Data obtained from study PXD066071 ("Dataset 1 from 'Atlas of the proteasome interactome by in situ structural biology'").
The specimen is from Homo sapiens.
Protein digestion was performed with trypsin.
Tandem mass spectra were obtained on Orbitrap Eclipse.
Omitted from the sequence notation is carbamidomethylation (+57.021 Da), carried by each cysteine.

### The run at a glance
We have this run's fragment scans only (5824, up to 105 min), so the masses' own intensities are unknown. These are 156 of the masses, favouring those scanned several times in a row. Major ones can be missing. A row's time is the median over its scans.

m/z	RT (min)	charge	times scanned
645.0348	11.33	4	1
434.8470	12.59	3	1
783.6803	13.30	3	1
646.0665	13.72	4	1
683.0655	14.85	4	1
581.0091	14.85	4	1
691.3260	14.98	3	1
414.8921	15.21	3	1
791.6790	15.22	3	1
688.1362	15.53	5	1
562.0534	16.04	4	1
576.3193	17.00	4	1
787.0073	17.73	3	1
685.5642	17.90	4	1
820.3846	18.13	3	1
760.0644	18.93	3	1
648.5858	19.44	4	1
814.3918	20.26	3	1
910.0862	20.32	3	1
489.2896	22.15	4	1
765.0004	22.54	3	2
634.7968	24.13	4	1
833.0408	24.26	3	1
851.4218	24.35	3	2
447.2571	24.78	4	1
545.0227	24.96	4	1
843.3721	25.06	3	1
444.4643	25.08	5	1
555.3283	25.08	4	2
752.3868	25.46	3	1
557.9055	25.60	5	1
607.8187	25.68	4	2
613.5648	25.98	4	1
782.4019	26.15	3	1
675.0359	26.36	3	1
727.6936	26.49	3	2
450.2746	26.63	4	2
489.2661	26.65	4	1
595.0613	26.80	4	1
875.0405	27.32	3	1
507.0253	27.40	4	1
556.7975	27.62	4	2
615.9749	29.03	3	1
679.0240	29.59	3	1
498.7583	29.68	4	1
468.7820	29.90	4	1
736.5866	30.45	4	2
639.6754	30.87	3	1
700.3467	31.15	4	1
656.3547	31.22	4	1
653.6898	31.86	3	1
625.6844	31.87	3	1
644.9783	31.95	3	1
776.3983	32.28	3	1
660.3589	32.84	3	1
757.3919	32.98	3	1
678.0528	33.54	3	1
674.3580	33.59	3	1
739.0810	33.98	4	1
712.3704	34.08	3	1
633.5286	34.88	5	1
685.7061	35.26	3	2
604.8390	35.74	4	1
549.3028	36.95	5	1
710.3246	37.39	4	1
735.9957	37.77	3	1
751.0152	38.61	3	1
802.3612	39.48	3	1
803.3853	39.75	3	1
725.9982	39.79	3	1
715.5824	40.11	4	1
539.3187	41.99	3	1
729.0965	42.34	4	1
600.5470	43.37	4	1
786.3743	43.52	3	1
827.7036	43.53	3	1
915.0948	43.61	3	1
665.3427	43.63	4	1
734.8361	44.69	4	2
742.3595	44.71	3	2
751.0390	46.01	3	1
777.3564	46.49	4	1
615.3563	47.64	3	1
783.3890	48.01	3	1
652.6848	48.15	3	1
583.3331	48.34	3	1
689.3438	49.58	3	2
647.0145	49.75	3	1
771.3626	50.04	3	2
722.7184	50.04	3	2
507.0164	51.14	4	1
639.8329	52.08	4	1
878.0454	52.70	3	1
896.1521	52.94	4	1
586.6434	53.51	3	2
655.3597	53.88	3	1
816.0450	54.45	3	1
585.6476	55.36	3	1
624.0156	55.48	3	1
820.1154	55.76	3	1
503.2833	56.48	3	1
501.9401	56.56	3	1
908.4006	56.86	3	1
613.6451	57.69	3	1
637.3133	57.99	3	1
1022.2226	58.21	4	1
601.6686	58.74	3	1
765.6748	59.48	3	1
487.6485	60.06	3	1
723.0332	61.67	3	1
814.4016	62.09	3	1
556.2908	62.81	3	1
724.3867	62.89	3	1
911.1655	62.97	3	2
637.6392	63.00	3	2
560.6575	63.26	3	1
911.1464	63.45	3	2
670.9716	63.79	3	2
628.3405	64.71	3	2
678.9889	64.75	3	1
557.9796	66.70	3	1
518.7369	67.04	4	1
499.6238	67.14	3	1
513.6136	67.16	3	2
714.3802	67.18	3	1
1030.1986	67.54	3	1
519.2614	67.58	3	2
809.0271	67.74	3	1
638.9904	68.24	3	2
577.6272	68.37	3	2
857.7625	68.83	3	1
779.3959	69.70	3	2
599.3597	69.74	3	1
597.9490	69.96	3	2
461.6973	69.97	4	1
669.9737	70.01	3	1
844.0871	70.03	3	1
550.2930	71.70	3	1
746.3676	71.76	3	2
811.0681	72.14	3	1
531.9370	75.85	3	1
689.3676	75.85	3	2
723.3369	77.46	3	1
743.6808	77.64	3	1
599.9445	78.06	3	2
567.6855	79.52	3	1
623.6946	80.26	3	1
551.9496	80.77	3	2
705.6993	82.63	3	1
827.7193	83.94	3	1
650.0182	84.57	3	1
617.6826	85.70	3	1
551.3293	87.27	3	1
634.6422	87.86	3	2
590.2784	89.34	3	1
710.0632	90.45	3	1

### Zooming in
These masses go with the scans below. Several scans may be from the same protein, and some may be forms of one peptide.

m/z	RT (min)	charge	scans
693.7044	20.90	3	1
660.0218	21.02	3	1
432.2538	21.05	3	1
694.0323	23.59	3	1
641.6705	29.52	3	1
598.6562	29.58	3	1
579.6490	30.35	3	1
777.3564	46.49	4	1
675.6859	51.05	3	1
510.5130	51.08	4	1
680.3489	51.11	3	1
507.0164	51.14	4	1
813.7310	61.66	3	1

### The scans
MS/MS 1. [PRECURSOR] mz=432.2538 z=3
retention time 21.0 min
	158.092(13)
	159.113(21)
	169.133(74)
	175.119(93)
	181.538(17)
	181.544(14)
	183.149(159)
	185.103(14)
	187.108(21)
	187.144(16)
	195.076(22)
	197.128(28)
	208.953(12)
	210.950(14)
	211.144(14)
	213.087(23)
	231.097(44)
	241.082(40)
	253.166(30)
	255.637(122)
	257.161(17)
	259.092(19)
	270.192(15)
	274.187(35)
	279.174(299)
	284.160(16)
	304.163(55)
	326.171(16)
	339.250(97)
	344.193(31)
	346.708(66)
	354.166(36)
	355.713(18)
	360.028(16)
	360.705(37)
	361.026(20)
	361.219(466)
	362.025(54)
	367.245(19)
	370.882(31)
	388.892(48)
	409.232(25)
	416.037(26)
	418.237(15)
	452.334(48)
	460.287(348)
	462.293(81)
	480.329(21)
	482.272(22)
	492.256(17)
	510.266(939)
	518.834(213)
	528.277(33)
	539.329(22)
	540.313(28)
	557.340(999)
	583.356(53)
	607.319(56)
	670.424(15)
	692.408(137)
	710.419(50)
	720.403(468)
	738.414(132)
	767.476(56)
Annotation: 175.12 [y1]; 274.19 [y2]; 361.22 [y3]; 460.29 [y4]; 557.34 [y5]; 279.17 [y5(2+)]; 670.42 [y6]; 767.48 [y7]; 462.29 [y8(2+)]; 518.83 [y9(2+)]; 583.36 [y10(2+)]; 259.09 [b2]; 528.28 [b4]; 738.41 [b6]; 418.24 [b7(2+)]; 158.09 [y1-NH3]; 257.16 [y2-NH3]; 344.19 [y3-NH3]; 539.33 [y5-H2O]; 540.31 [y5-NH3]; 241.08 [b2-H2O]; 354.17 [b3-H2O]; 510.27 [b4-H2O]; 255.64 [b4-H2O(2+)]; 607.32 [b5-H2O]; 304.16 [b5-H2O(2+)]; 720.40 [b6-H2O]; 360.71 [b6-H2O(2+)]; 409.23 [b7-H2O(2+)]; 231.10 [a2]; 710.42 [a6]; 159.11 [internal VS-CO]; 169.13 [internal PV-CO]; 183.15 [internal PL-CO]; 187.11 [internal VS]; 197.13 [internal PV]; 211.14 [internal PL]; 270.19 [internal LR]; 284.16 [internal PVS]; 367.25 [internal LRP]; 480.33 [internal LRPL]
Proposed peptides:
1) EELRPLPVSVR (confidence 99%)

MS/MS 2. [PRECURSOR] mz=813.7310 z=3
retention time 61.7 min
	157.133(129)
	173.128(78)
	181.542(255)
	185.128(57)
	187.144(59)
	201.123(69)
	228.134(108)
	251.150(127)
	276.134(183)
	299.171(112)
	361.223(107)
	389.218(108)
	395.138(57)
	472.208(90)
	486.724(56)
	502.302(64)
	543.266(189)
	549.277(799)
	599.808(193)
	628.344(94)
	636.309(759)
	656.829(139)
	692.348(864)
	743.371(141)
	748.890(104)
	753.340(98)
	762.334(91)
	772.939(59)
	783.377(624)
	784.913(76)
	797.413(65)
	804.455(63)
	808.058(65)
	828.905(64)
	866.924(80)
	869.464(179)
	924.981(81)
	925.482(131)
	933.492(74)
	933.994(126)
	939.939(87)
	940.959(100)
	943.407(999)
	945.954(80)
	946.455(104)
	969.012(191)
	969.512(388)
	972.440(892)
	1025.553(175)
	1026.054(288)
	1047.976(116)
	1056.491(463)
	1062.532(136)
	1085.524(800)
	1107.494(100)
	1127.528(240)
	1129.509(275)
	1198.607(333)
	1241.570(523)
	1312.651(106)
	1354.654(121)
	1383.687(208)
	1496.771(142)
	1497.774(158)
Annotation: 549.28 [y4]; 636.31 [y5]; 783.38 [y6]; 943.41 [y7]; 472.21 [y7(2+)]; 1056.49 [y8]; 1127.53 [y9]; 1241.57 [y10]; 1354.65 [y11]; 251.15 [b2]; 628.34 [b5]; 743.37 [b6]; 972.44 [b9]; 486.72 [b9(2+)]; 1085.52 [b10]; 543.27 [b10(2+)]; 1198.61 [b11]; 599.81 [b11(2+)]; 1312.65 [b12]; 656.83 [b12(2+)]; 1383.69 [b13]; 692.35 [b13(2+)]; 1496.77 [b14]; 748.89 [b14(2+)]; 828.91 [b15(2+)]; 945.95 [b17(2+)]; 808.06 [precursor-NH3(3+)]; 157.13 [internal AL-CO]; 185.13 [internal AL]; 228.13 [internal IN]; 299.17 [internal INA]; 395.14 [internal CFS]; 946.46 [b17(2+) M+1]; 1497.77 [b14 M+1]
Proposed peptides:
1) HLYTLDGGDIINALCFSPNRY (confidence 99%)

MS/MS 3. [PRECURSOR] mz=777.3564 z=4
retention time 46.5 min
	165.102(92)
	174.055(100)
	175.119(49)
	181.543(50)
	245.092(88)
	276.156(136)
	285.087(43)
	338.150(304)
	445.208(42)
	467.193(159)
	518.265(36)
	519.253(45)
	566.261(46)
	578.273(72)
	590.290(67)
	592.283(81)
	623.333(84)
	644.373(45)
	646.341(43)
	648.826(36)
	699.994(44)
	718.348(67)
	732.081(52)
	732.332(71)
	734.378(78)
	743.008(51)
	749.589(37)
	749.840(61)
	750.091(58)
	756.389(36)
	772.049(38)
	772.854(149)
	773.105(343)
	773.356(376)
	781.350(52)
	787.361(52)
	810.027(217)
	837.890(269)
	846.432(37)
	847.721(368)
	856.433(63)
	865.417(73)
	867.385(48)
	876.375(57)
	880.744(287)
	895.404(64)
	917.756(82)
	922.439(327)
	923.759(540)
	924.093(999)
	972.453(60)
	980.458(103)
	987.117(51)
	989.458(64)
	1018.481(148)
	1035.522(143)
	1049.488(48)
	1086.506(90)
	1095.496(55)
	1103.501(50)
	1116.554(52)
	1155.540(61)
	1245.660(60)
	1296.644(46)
Annotation: 175.12 [y1]; 644.37 [y5]; 846.43 [y7]; 1018.48 [y9]; 1155.54 [y10]; 578.27 [y10(2+)]; 837.89 [y15(2+)]; 895.40 [y16(2+)]; 980.46 [y18(2+)]; 810.03 [y22(3+)]; 847.72 [y23(3+)]; 880.74 [y24(3+)]; 923.76 [y25(3+)]; 987.12 [y26(3+)]; 338.15 [b2]; 467.19 [b3]; 566.26 [b4]; 772.85 [precursor-H2O(4+)]; 773.11 [precursor-NH3(4+)]; 773.36 [precursor-NH3(4+) M+1]; 924.09 [y25(3+) M+1]
Proposed peptides:
1) FW[+3.9949]EVISDEHGIDPTGTYHGDSDLQLDR (confidence 90%)

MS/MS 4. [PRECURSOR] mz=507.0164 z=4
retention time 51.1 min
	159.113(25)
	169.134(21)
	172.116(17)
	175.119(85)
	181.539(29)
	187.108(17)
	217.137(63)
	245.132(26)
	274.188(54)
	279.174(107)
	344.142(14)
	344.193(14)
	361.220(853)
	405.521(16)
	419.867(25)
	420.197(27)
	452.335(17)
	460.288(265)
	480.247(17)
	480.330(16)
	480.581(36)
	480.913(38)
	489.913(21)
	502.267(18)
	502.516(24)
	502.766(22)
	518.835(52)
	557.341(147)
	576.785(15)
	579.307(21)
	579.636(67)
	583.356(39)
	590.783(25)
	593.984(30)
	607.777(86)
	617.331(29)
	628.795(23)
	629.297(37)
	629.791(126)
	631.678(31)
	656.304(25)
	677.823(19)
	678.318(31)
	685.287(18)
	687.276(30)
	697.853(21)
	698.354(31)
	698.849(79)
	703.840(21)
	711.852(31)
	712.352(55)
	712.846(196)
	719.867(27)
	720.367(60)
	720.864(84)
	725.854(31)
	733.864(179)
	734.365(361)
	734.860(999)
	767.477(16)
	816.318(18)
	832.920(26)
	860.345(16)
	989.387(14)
Against scan 1, this peptide measures about 730.30 Da heavier. Recurring here: that scan's y2, y3, y4, y5, y5(2+), y7, y9(2+) and y10(2+). Shifted by that mass: scan 1's b2 to 989.39 (b8 here).
Annotation: 175.12 [y1]; 274.19 [y2]; 361.22 [y3]; 460.29 [y4]; 557.34 [y5]; 279.17 [y5(2+)]; 767.48 [y7]; 518.84 [y9(2+)]; 583.36 [y10(2+)]; 245.13 [b2]; 860.35 [b7]; 989.39 [b8]; 629.79 [b10(2+)]; 678.32 [b11(2+)]; 734.86 [b12(2+)]; 832.92 [b14(2+)]; 344.19 [y3-NH3]; 725.85 [b12-H2O(2+)]; 217.14 [a2]; 502.52 [precursor-H2O(4+)]; 159.11 [internal VS-CO]; 187.11 [internal VS]; 480.33 [internal LRPL]; 502.77 [precursor-H2O(4+) M+1]
Proposed peptides:
1) MLVTFDEELRPLPVSVR, carrying an aluminium ion in place of three protons (+23.958 Da) at an undetermined site (confidence 90%)

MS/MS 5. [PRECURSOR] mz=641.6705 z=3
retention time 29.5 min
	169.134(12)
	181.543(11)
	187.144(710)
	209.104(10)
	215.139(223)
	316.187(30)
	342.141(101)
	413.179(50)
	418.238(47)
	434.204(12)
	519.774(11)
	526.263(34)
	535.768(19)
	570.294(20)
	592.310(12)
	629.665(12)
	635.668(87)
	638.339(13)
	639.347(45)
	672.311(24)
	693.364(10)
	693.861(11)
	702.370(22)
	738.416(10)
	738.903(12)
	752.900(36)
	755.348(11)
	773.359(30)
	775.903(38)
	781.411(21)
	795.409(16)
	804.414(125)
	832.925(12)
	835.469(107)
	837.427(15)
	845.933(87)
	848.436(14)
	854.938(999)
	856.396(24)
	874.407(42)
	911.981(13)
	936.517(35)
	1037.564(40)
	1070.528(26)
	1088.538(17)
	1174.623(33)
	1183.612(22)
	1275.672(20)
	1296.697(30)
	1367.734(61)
Annotation: 342.14 [y3]; 413.18 [y4]; 526.26 [y5]; 639.35 [y6]; 738.42 [y7]; 835.47 [y8]; 418.24 [y8(2+)]; 936.52 [y9]; 1037.56 [y10]; 1174.62 [y11]; 1275.67 [y12]; 638.34 [y12(2+)]; 702.37 [y13(2+)]; 775.90 [y14(2+)]; 804.41 [y15(2+)]; 854.94 [y16(2+)]; 570.29 [y16(3+)]; 215.14 [b2]; 316.19 [b3]; 1088.54 [b10]; 693.36 [y13-H2O(2+)]; 693.86 [y13-NH3(2+)]; 795.41 [y15-H2O(2+)]; 845.93 [y16-H2O(2+)]; 1070.53 [b10-H2O]; 535.77 [b10-H2O(2+)]; 187.14 [a2]; 635.67 [precursor-H2O(3+)]; 209.10 [internal AH]; 434.20 [internal TGFQ]
Proposed peptides:
1) TITGFQTHTTPVLLAHGE (confidence 99%)

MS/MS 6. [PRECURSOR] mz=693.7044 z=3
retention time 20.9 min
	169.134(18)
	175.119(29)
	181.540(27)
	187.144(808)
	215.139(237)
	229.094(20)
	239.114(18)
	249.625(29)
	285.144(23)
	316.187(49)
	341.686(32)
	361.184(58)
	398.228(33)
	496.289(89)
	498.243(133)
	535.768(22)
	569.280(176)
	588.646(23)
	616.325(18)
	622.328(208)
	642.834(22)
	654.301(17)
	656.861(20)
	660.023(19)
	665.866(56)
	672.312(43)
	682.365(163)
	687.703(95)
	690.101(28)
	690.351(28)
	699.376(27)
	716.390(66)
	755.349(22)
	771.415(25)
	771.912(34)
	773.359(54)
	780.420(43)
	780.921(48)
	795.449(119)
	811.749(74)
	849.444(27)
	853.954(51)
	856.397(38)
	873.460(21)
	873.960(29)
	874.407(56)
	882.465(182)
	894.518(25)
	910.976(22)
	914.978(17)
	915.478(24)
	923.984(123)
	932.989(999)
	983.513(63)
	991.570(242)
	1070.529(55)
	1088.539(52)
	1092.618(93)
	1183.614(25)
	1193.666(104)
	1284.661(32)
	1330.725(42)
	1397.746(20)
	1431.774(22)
Relative to scan 5, the neutral mass is about 156.10 Da heavier. Recurring here: scan 5's b2, b3 and b10. Moved by the same mass: scan 5's y3 to 498.24 (y4 here), y4 to 569.28 (y5 here), y5 to 682.37 (y6 here), y6 to 795.45 (y7 here), y7 to 894.52 (y8 here).
Annotation: 175.12 [y1]; 361.18 [y3]; 498.24 [y4]; 249.63 [y4(2+)]; 569.28 [y5]; 285.14 [y5(2+)]; 682.37 [y6]; 341.69 [y6(2+)]; 795.45 [y7]; 398.23 [y7(2+)]; 894.52 [y8]; 991.57 [y9]; 496.29 [y9(2+)]; 1092.62 [y10]; 1193.67 [y11]; 1330.73 [y12]; 665.87 [y12(2+)]; 1431.77 [y13]; 716.39 [y13(2+)]; 780.42 [y14(2+)]; 853.95 [y15(2+)]; 882.47 [y16(2+)]; 588.65 [y16(3+)]; 932.99 [y17(2+)]; 622.33 [y17(3+)]; 660.02 [y18(3+)]; 215.14 [b2]; 316.19 [b3]; 1088.54 [b10]; 1284.66 [b12]; 642.83 [b12(2+)]; 1397.75 [b13]; 699.38 [b13(2+)]; 656.86 [y12-H2O(2+)]; 771.42 [y14-H2O(2+)]; 771.91 [y14-NH3(2+)]; 873.46 [y16-H2O(2+)]; 873.96 [y16-NH3(2+)]; 923.98 [y17-H2O(2+)]; 1070.53 [b10-H2O]; 535.77 [b10-H2O(2+)]; 187.14 [a2]; 687.70 [precursor-H2O(3+)]; 239.11 [internal TH]; 780.92 [y14(2+) M+1]
Proposed peptides:
1) TITGFQTHTTPVLLAHGER (confidence 99%)

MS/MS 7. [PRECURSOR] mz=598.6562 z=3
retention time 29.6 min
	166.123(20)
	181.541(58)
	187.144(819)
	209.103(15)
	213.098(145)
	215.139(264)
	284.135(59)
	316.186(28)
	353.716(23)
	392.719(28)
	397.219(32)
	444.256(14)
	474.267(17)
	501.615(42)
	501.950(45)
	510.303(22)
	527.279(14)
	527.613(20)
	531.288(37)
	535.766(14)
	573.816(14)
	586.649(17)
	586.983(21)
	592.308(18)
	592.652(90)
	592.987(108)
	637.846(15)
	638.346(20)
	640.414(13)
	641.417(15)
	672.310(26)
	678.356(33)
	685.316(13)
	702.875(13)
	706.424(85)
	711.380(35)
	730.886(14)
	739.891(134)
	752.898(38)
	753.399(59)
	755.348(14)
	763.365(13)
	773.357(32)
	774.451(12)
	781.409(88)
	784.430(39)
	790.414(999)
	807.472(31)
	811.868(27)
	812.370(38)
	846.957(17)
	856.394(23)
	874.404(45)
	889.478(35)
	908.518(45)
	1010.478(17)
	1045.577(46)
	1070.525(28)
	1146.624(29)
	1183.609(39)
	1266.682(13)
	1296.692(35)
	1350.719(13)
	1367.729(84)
Compared with scan 5, this peptide measures about 129.04 Da lighter. Shared peaks include scan 5's b2 and b3. Shifted by that mass: scan 5's y3 to 213.10 (y2 here), y4 to 284.14 (y3 here), y5 to 397.22 (y4 here), y6 to 510.30 (y5 here), y8 to 706.42 (y7 here).
Annotation: 213.10 [y2]; 284.14 [y3]; 397.22 [y4]; 510.30 [y5]; 706.42 [y7]; 353.72 [y7(2+)]; 807.47 [y8]; 908.52 [y9]; 1045.58 [y10]; 1146.62 [y11]; 573.82 [y11(2+)]; 637.85 [y12(2+)]; 711.38 [y13(2+)]; 739.89 [y14(2+)]; 790.41 [y15(2+)]; 527.28 [y15(3+)]; 846.96 [y16(2+)]; 215.14 [b2]; 316.19 [b3]; 730.89 [y14-H2O(2+)]; 781.41 [y15-H2O(2+)]; 1070.53 [b10-H2O]; 535.77 [b10-H2O(2+)]; 187.14 [a2]; 592.65 [precursor-H2O(3+)]; 209.10 [internal AH]; 527.61 [y15(3+) M+1]; 592.99 [precursor-H2O(3+) M+1]; 638.35 [y12(2+) M+1]
Proposed peptides:
1) TITGFQTHTTPVLLAHG (confidence 99%)

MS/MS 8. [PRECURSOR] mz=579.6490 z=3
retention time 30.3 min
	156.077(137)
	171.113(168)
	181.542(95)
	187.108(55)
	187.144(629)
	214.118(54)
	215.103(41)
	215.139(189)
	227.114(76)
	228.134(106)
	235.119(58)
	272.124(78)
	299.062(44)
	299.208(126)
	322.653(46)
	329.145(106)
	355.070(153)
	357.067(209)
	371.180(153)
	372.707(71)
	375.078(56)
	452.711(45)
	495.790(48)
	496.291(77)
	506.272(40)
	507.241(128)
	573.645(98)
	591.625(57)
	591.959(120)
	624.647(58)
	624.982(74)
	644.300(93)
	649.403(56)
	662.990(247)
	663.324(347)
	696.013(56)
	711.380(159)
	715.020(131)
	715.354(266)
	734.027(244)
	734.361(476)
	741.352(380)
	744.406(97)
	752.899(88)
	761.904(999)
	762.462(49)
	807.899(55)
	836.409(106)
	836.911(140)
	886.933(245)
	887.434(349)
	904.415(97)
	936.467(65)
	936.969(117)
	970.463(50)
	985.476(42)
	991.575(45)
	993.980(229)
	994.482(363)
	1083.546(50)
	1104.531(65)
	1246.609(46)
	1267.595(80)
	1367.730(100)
Against scan 7, the neutral mass is about 57.02 Da lighter. The peaks in common include scan 7's b2. Moved by the same mass, divided by the ion's charge: scan 7's y2 to 156.08 (y1 here), y3 to 227.11 (y2 here), y7 to 649.40 (y6 here), y14(2+) to 711.38 (y13(2+) here), y15(2+) to 761.90 (y14(2+) here).
Annotation: 156.08 [y1]; 227.11 [y2]; 649.40 [y6]; 711.38 [y13(2+)]; 761.90 [y14(2+)]; 215.14 [b2]; 752.90 [y14-H2O(2+)]; 970.46 [b9-NH3]; 187.14 [a2]; 573.65 [precursor-H2O(3+)]
Proposed peptides:
1) TITGFQTHTTPVLLAH (confidence 75%)

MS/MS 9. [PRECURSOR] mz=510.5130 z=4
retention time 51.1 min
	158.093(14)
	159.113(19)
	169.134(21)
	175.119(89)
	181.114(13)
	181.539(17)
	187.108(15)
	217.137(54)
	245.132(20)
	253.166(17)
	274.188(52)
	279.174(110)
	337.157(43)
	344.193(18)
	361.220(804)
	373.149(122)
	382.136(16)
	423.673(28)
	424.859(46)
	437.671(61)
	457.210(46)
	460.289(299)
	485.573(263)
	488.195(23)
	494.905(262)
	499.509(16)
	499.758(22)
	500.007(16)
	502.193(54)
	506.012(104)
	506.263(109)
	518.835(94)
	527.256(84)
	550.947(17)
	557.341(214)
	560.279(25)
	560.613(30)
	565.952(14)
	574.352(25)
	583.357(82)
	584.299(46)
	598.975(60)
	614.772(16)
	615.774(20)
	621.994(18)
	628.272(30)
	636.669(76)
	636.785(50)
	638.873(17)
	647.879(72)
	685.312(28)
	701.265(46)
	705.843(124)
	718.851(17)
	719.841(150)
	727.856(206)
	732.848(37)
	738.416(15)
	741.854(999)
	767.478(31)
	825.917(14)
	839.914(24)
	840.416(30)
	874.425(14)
Compared with scan 4, this peptide measures about 13.99 Da heavier. Recurring here: that scan's y2, y3, y4, y5, y5(2+), y7, y9(2+) and y10(2+). Shifted by that mass, divided by the ion's charge: that scan's b10(2+) to 636.79, b11(2+) to 685.31, b12(2+) to 741.85, b14(2+) to 839.91.
Annotation: 175.12 [y1]; 274.19 [y2]; 361.22 [y3]; 181.11 [y3(2+)]; 460.29 [y4]; 557.34 [y5]; 279.17 [y5(2+)]; 767.48 [y7]; 518.84 [y9(2+)]; 583.36 [y10(2+)]; 647.88 [y11(2+)]; 565.95 [y14(3+)]; 598.98 [y15(3+)]; 636.67 [y16(3+)]; 245.13 [b2]; 636.79 [b10(2+)]; 685.31 [b11(2+)]; 741.85 [b12(2+)]; 839.91 [b14(2+)]; 158.09 [y1-NH3]; 574.35 [y10-H2O(2+)]; 638.87 [y11-H2O(2+)]; 628.27 [b10-NH3(2+)]; 732.85 [b12-H2O(2+)]; 874.43 [b15-H2O(2+)]; 217.14 [a2]; 506.01 [precursor-H2O(4+)]; 159.11 [internal VS-CO]; 187.11 [internal VS]; 506.26 [precursor-H2O(4+) M+1]; 840.42 [b14(2+) M+1]
Proposed peptides:
1) MLVTFDEELRPLPVSVR with a calcium ion in place of two protons (+37.947 Da); the site is not settled (confidence 90%)

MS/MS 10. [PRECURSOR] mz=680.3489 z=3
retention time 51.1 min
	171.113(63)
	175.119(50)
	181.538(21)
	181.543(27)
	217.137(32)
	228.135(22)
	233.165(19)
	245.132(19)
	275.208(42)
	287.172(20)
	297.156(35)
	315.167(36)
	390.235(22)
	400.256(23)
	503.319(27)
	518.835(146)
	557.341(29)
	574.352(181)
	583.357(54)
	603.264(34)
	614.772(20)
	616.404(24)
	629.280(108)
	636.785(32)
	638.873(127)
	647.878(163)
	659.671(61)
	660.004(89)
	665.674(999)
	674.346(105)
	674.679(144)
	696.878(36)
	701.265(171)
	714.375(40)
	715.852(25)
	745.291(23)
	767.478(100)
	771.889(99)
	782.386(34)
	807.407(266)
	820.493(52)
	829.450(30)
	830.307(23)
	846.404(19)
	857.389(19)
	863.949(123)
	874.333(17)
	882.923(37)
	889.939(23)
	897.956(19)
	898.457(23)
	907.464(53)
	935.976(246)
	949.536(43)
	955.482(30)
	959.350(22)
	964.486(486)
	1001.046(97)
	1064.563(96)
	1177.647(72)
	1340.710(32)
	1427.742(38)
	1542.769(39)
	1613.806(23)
Annotation: 175.12 [y1]; 557.34 [y5]; 767.48 [y7]; 518.84 [y9(2+)]; 583.36 [y10(2+)]; 647.88 [y11(2+)]; 897.96 [y15(2+)]; 245.13 [b2]; 745.29 [b6]; 874.33 [b7]; 636.79 [b10(2+)]; 574.35 [y10-H2O(2+)]; 638.87 [y11-H2O(2+)]; 715.85 [y12-NH3(2+)]; 217.14 [a2]; 674.35 [precursor-H2O(3+)]; 674.68 [precursor-NH3(3+)]; 898.46 [y15(2+) M+1]
Proposed peptides:
1) MLVTFDEELRPLPVSVR and a calcium ion in place of two protons (+37.947 Da), position not fixed by the fragments (confidence 40%)

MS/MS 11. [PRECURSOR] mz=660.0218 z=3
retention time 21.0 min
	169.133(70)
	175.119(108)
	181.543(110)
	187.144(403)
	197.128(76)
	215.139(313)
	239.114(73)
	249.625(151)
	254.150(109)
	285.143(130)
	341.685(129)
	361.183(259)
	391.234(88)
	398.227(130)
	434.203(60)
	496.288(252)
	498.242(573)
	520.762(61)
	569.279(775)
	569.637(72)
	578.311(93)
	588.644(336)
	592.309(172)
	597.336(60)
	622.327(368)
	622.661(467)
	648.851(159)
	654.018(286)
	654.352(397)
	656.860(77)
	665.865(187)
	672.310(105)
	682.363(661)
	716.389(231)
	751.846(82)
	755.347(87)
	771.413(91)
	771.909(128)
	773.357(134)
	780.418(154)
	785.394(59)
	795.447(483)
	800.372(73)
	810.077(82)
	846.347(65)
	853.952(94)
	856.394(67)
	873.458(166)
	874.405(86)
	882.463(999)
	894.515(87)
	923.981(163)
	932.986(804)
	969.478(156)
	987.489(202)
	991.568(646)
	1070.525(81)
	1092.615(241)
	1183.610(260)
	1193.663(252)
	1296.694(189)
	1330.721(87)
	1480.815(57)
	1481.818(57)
Compared with scan 6, the neutral mass is about 101.05 Da lighter. The peaks in common include scan 6's y12(2+), y13(2+), y14(2+), y15(2+), y16(2+), y16(3+), y17(2+) and y17(3+). Shifted by that mass, divided by the ion's charge: scan 6's b3 to 215.14 (b2 here), b10 to 987.49 (b9 here), b12 to 1183.61 (b11 here), b12(2+) to 592.31 (b11(2+) here), b13 to 1296.69 (b12 here).
Annotation: 175.12 [y1]; 361.18 [y3]; 498.24 [y4]; 249.63 [y4(2+)]; 569.28 [y5]; 285.14 [y5(2+)]; 682.36 [y6]; 341.69 [y6(2+)]; 795.45 [y7]; 398.23 [y7(2+)]; 894.52 [y8]; 991.57 [y9]; 496.29 [y9(2+)]; 1092.62 [y10]; 1193.66 [y11]; 597.34 [y11(2+)]; 1330.72 [y12]; 665.87 [y12(2+)]; 716.39 [y13(2+)]; 780.42 [y14(2+)]; 853.95 [y15(2+)]; 569.64 [y15(3+)]; 882.46 [y16(2+)]; 588.64 [y16(3+)]; 932.99 [y17(2+)]; 622.33 [y17(3+)]; 215.14 [b2]; 785.39 [b7]; 987.49 [b9]; 1183.61 [b11]; 592.31 [b11(2+)]; 1296.69 [b12]; 648.85 [b12(2+)]; 1480.82 [b14]; 656.86 [y12-H2O(2+)]; 771.41 [y14-H2O(2+)]; 771.91 [y14-NH3(2+)]; 873.46 [y16-H2O(2+)]; 923.98 [y17-H2O(2+)]; 197.13 [b2-H2O]; 254.15 [b3-H2O]; 969.48 [b9-H2O]; 187.14 [a2]; 654.02 [precursor-H2O(3+)]; 654.35 [precursor-NH3(3+)]; 239.11 [internal TH]; 434.20 [internal TGFQ]; 622.66 [y17(3+) M+1]; 1481.82 [b14 M+1]
Proposed peptides:
1) ITGFQTHTTPVLLAHGER (confidence 99%)

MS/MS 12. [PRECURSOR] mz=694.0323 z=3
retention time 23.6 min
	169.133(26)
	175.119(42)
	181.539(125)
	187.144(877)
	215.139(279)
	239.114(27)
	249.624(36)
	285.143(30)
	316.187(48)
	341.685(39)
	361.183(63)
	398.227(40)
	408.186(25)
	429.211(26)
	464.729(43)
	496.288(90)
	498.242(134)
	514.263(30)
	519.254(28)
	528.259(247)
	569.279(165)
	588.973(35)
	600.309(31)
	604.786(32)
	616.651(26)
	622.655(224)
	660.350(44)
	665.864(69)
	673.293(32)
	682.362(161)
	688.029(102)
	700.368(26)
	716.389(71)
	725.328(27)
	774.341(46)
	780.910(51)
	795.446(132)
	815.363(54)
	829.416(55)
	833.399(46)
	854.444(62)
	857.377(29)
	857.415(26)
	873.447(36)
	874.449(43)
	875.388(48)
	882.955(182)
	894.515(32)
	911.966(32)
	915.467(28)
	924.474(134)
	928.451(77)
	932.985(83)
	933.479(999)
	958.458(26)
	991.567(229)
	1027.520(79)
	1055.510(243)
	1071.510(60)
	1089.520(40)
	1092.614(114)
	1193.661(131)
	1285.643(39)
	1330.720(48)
Against scan 6, this peptide measures about 0.98 Da heavier. Recurring here: scan 6's y8, y9, y9(2+), y10, y11, y12, y12(2+) and y13(2+). Shifted by that mass, divided by the ion's charge: scan 6's b10 to 1089.52, b12 to 1285.64, y14(2+) to 780.91, y15(2+) to 854.44, y16(2+) to 882.96.
Annotation: 175.12 [y1]; 361.18 [y3]; 498.24 [y4]; 249.62 [y4(2+)]; 569.28 [y5]; 285.14 [y5(2+)]; 682.36 [y6]; 341.69 [y6(2+)]; 795.45 [y7]; 398.23 [y7(2+)]; 894.52 [y8]; 991.57 [y9]; 496.29 [y9(2+)]; 1092.61 [y10]; 1193.66 [y11]; 1330.72 [y12]; 665.86 [y12(2+)]; 716.39 [y13(2+)]; 780.91 [y14(2+)]; 854.44 [y15(2+)]; 882.96 [y16(2+)]; 588.97 [y16(3+)]; 933.48 [y17(2+)]; 622.66 [y17(3+)]; 660.35 [y18(3+)]; 215.14 [b2]; 316.19 [b3]; 1089.52 [b10]; 1285.64 [b12]; 874.45 [y16-NH3(2+)]; 924.47 [y17-H2O(2+)]; 1071.51 [b10-H2O]; 187.14 [a2]; 688.03 [precursor-H2O(3+)]; 239.11 [internal TH]
Proposed peptides:
1) TITGFQ[+0.9840]THTTPVLLAHGER (confidence 99%)

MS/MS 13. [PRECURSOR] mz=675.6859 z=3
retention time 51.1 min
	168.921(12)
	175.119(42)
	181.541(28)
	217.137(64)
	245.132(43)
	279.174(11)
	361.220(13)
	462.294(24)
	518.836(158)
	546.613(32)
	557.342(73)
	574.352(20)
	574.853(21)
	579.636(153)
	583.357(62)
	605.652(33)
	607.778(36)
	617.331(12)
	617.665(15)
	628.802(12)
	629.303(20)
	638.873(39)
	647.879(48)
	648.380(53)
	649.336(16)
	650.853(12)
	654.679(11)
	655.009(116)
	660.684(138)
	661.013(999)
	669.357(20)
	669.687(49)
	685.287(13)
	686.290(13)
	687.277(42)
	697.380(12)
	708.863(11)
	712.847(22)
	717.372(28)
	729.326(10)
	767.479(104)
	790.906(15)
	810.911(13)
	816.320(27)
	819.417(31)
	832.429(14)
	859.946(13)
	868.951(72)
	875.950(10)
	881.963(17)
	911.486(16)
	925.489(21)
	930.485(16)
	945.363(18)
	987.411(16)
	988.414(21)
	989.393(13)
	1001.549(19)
The same neutral mass as scan 4, at another charge and at about the same time. The peaks in common include that scan's b8, y1, y3, y5, y5(2+), y7, y9(2+) and y10(2+).
Annotation: 175.12 [y1]; 361.22 [y3]; 557.34 [y5]; 279.17 [y5(2+)]; 767.48 [y7]; 462.29 [y8(2+)]; 518.84 [y9(2+)]; 583.36 [y10(2+)]; 647.88 [y11(2+)]; 717.37 [y12(2+)]; 790.91 [y13(2+)]; 245.13 [b2]; 989.39 [b8]; 574.35 [y10-H2O(2+)]; 638.87 [y11-H2O(2+)]; 708.86 [y12-NH3(2+)]; 832.43 [y14-H2O(2+)]; 881.96 [y15-H2O(2+)]; 217.14 [a2]; 669.69 [precursor-H2O(3+)]; 574.85 [y10-H2O(2+) M+1]; 648.38 [y11(2+) M+1]
Proposed peptides:
1) MLVTFDEELRPLPVSVR plus an aluminium ion in place of three protons (+23.958 Da), site not determined (confidence 90%)

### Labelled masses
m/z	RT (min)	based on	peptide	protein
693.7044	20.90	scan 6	TITGFQTHTTPVLLAHGER	PSMD2
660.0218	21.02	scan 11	ITGFQTHTTPVLLAHGER	PSMD2
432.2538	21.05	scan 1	EELRPLPVSVR	PSMD2
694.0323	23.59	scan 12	TITGFQ[+0.9840]THTTPVLLAHGER	PSMD2
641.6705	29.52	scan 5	TITGFQTHTTPVLLAHGE	PSMD2
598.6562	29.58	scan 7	TITGFQTHTTPVLLAHG	PSMD2
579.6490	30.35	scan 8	TITGFQTHTTPVLLAH (uncertain)	PSMD2, if the peptide is right
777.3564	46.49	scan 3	FW[+3.9949]EVISDEHGIDPTGTYHGDSDLQLDR	TUBB
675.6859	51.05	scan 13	MLVTFDEELRPLPVSVR with an aluminium ion in place of three protons (+23.958 Da); the site is not settled	PSMD2
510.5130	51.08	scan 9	MLVTFDEELRPLPVSVR with a calcium ion in place of two protons (+37.947 Da); the site is not settled	PSMD2
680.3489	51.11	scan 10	MLVTFDEELRPLPVSVR + a calcium ion in place of two protons (+37.947 Da) (site open) (only a guess)	PSMD2, if the peptide is right
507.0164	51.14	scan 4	MLVTFDEELRPLPVSVR and an aluminium ion in place of three protons (+23.958 Da), position not fixed by the fragments	PSMD2
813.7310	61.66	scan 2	HLYTLDGGDIINALCFSPNRY	RACK1

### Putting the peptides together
- Scans 1, 4, 5, 6, 7, 9, 11, 12 and 13: 6 peptides of 26S proteasome non-ATPase regulatory subunit 2 (PSMD2, Q13200). These scans cover residues 829-845 and 861-879 of its 908 residues. Scans 8 and 10 may belong here too.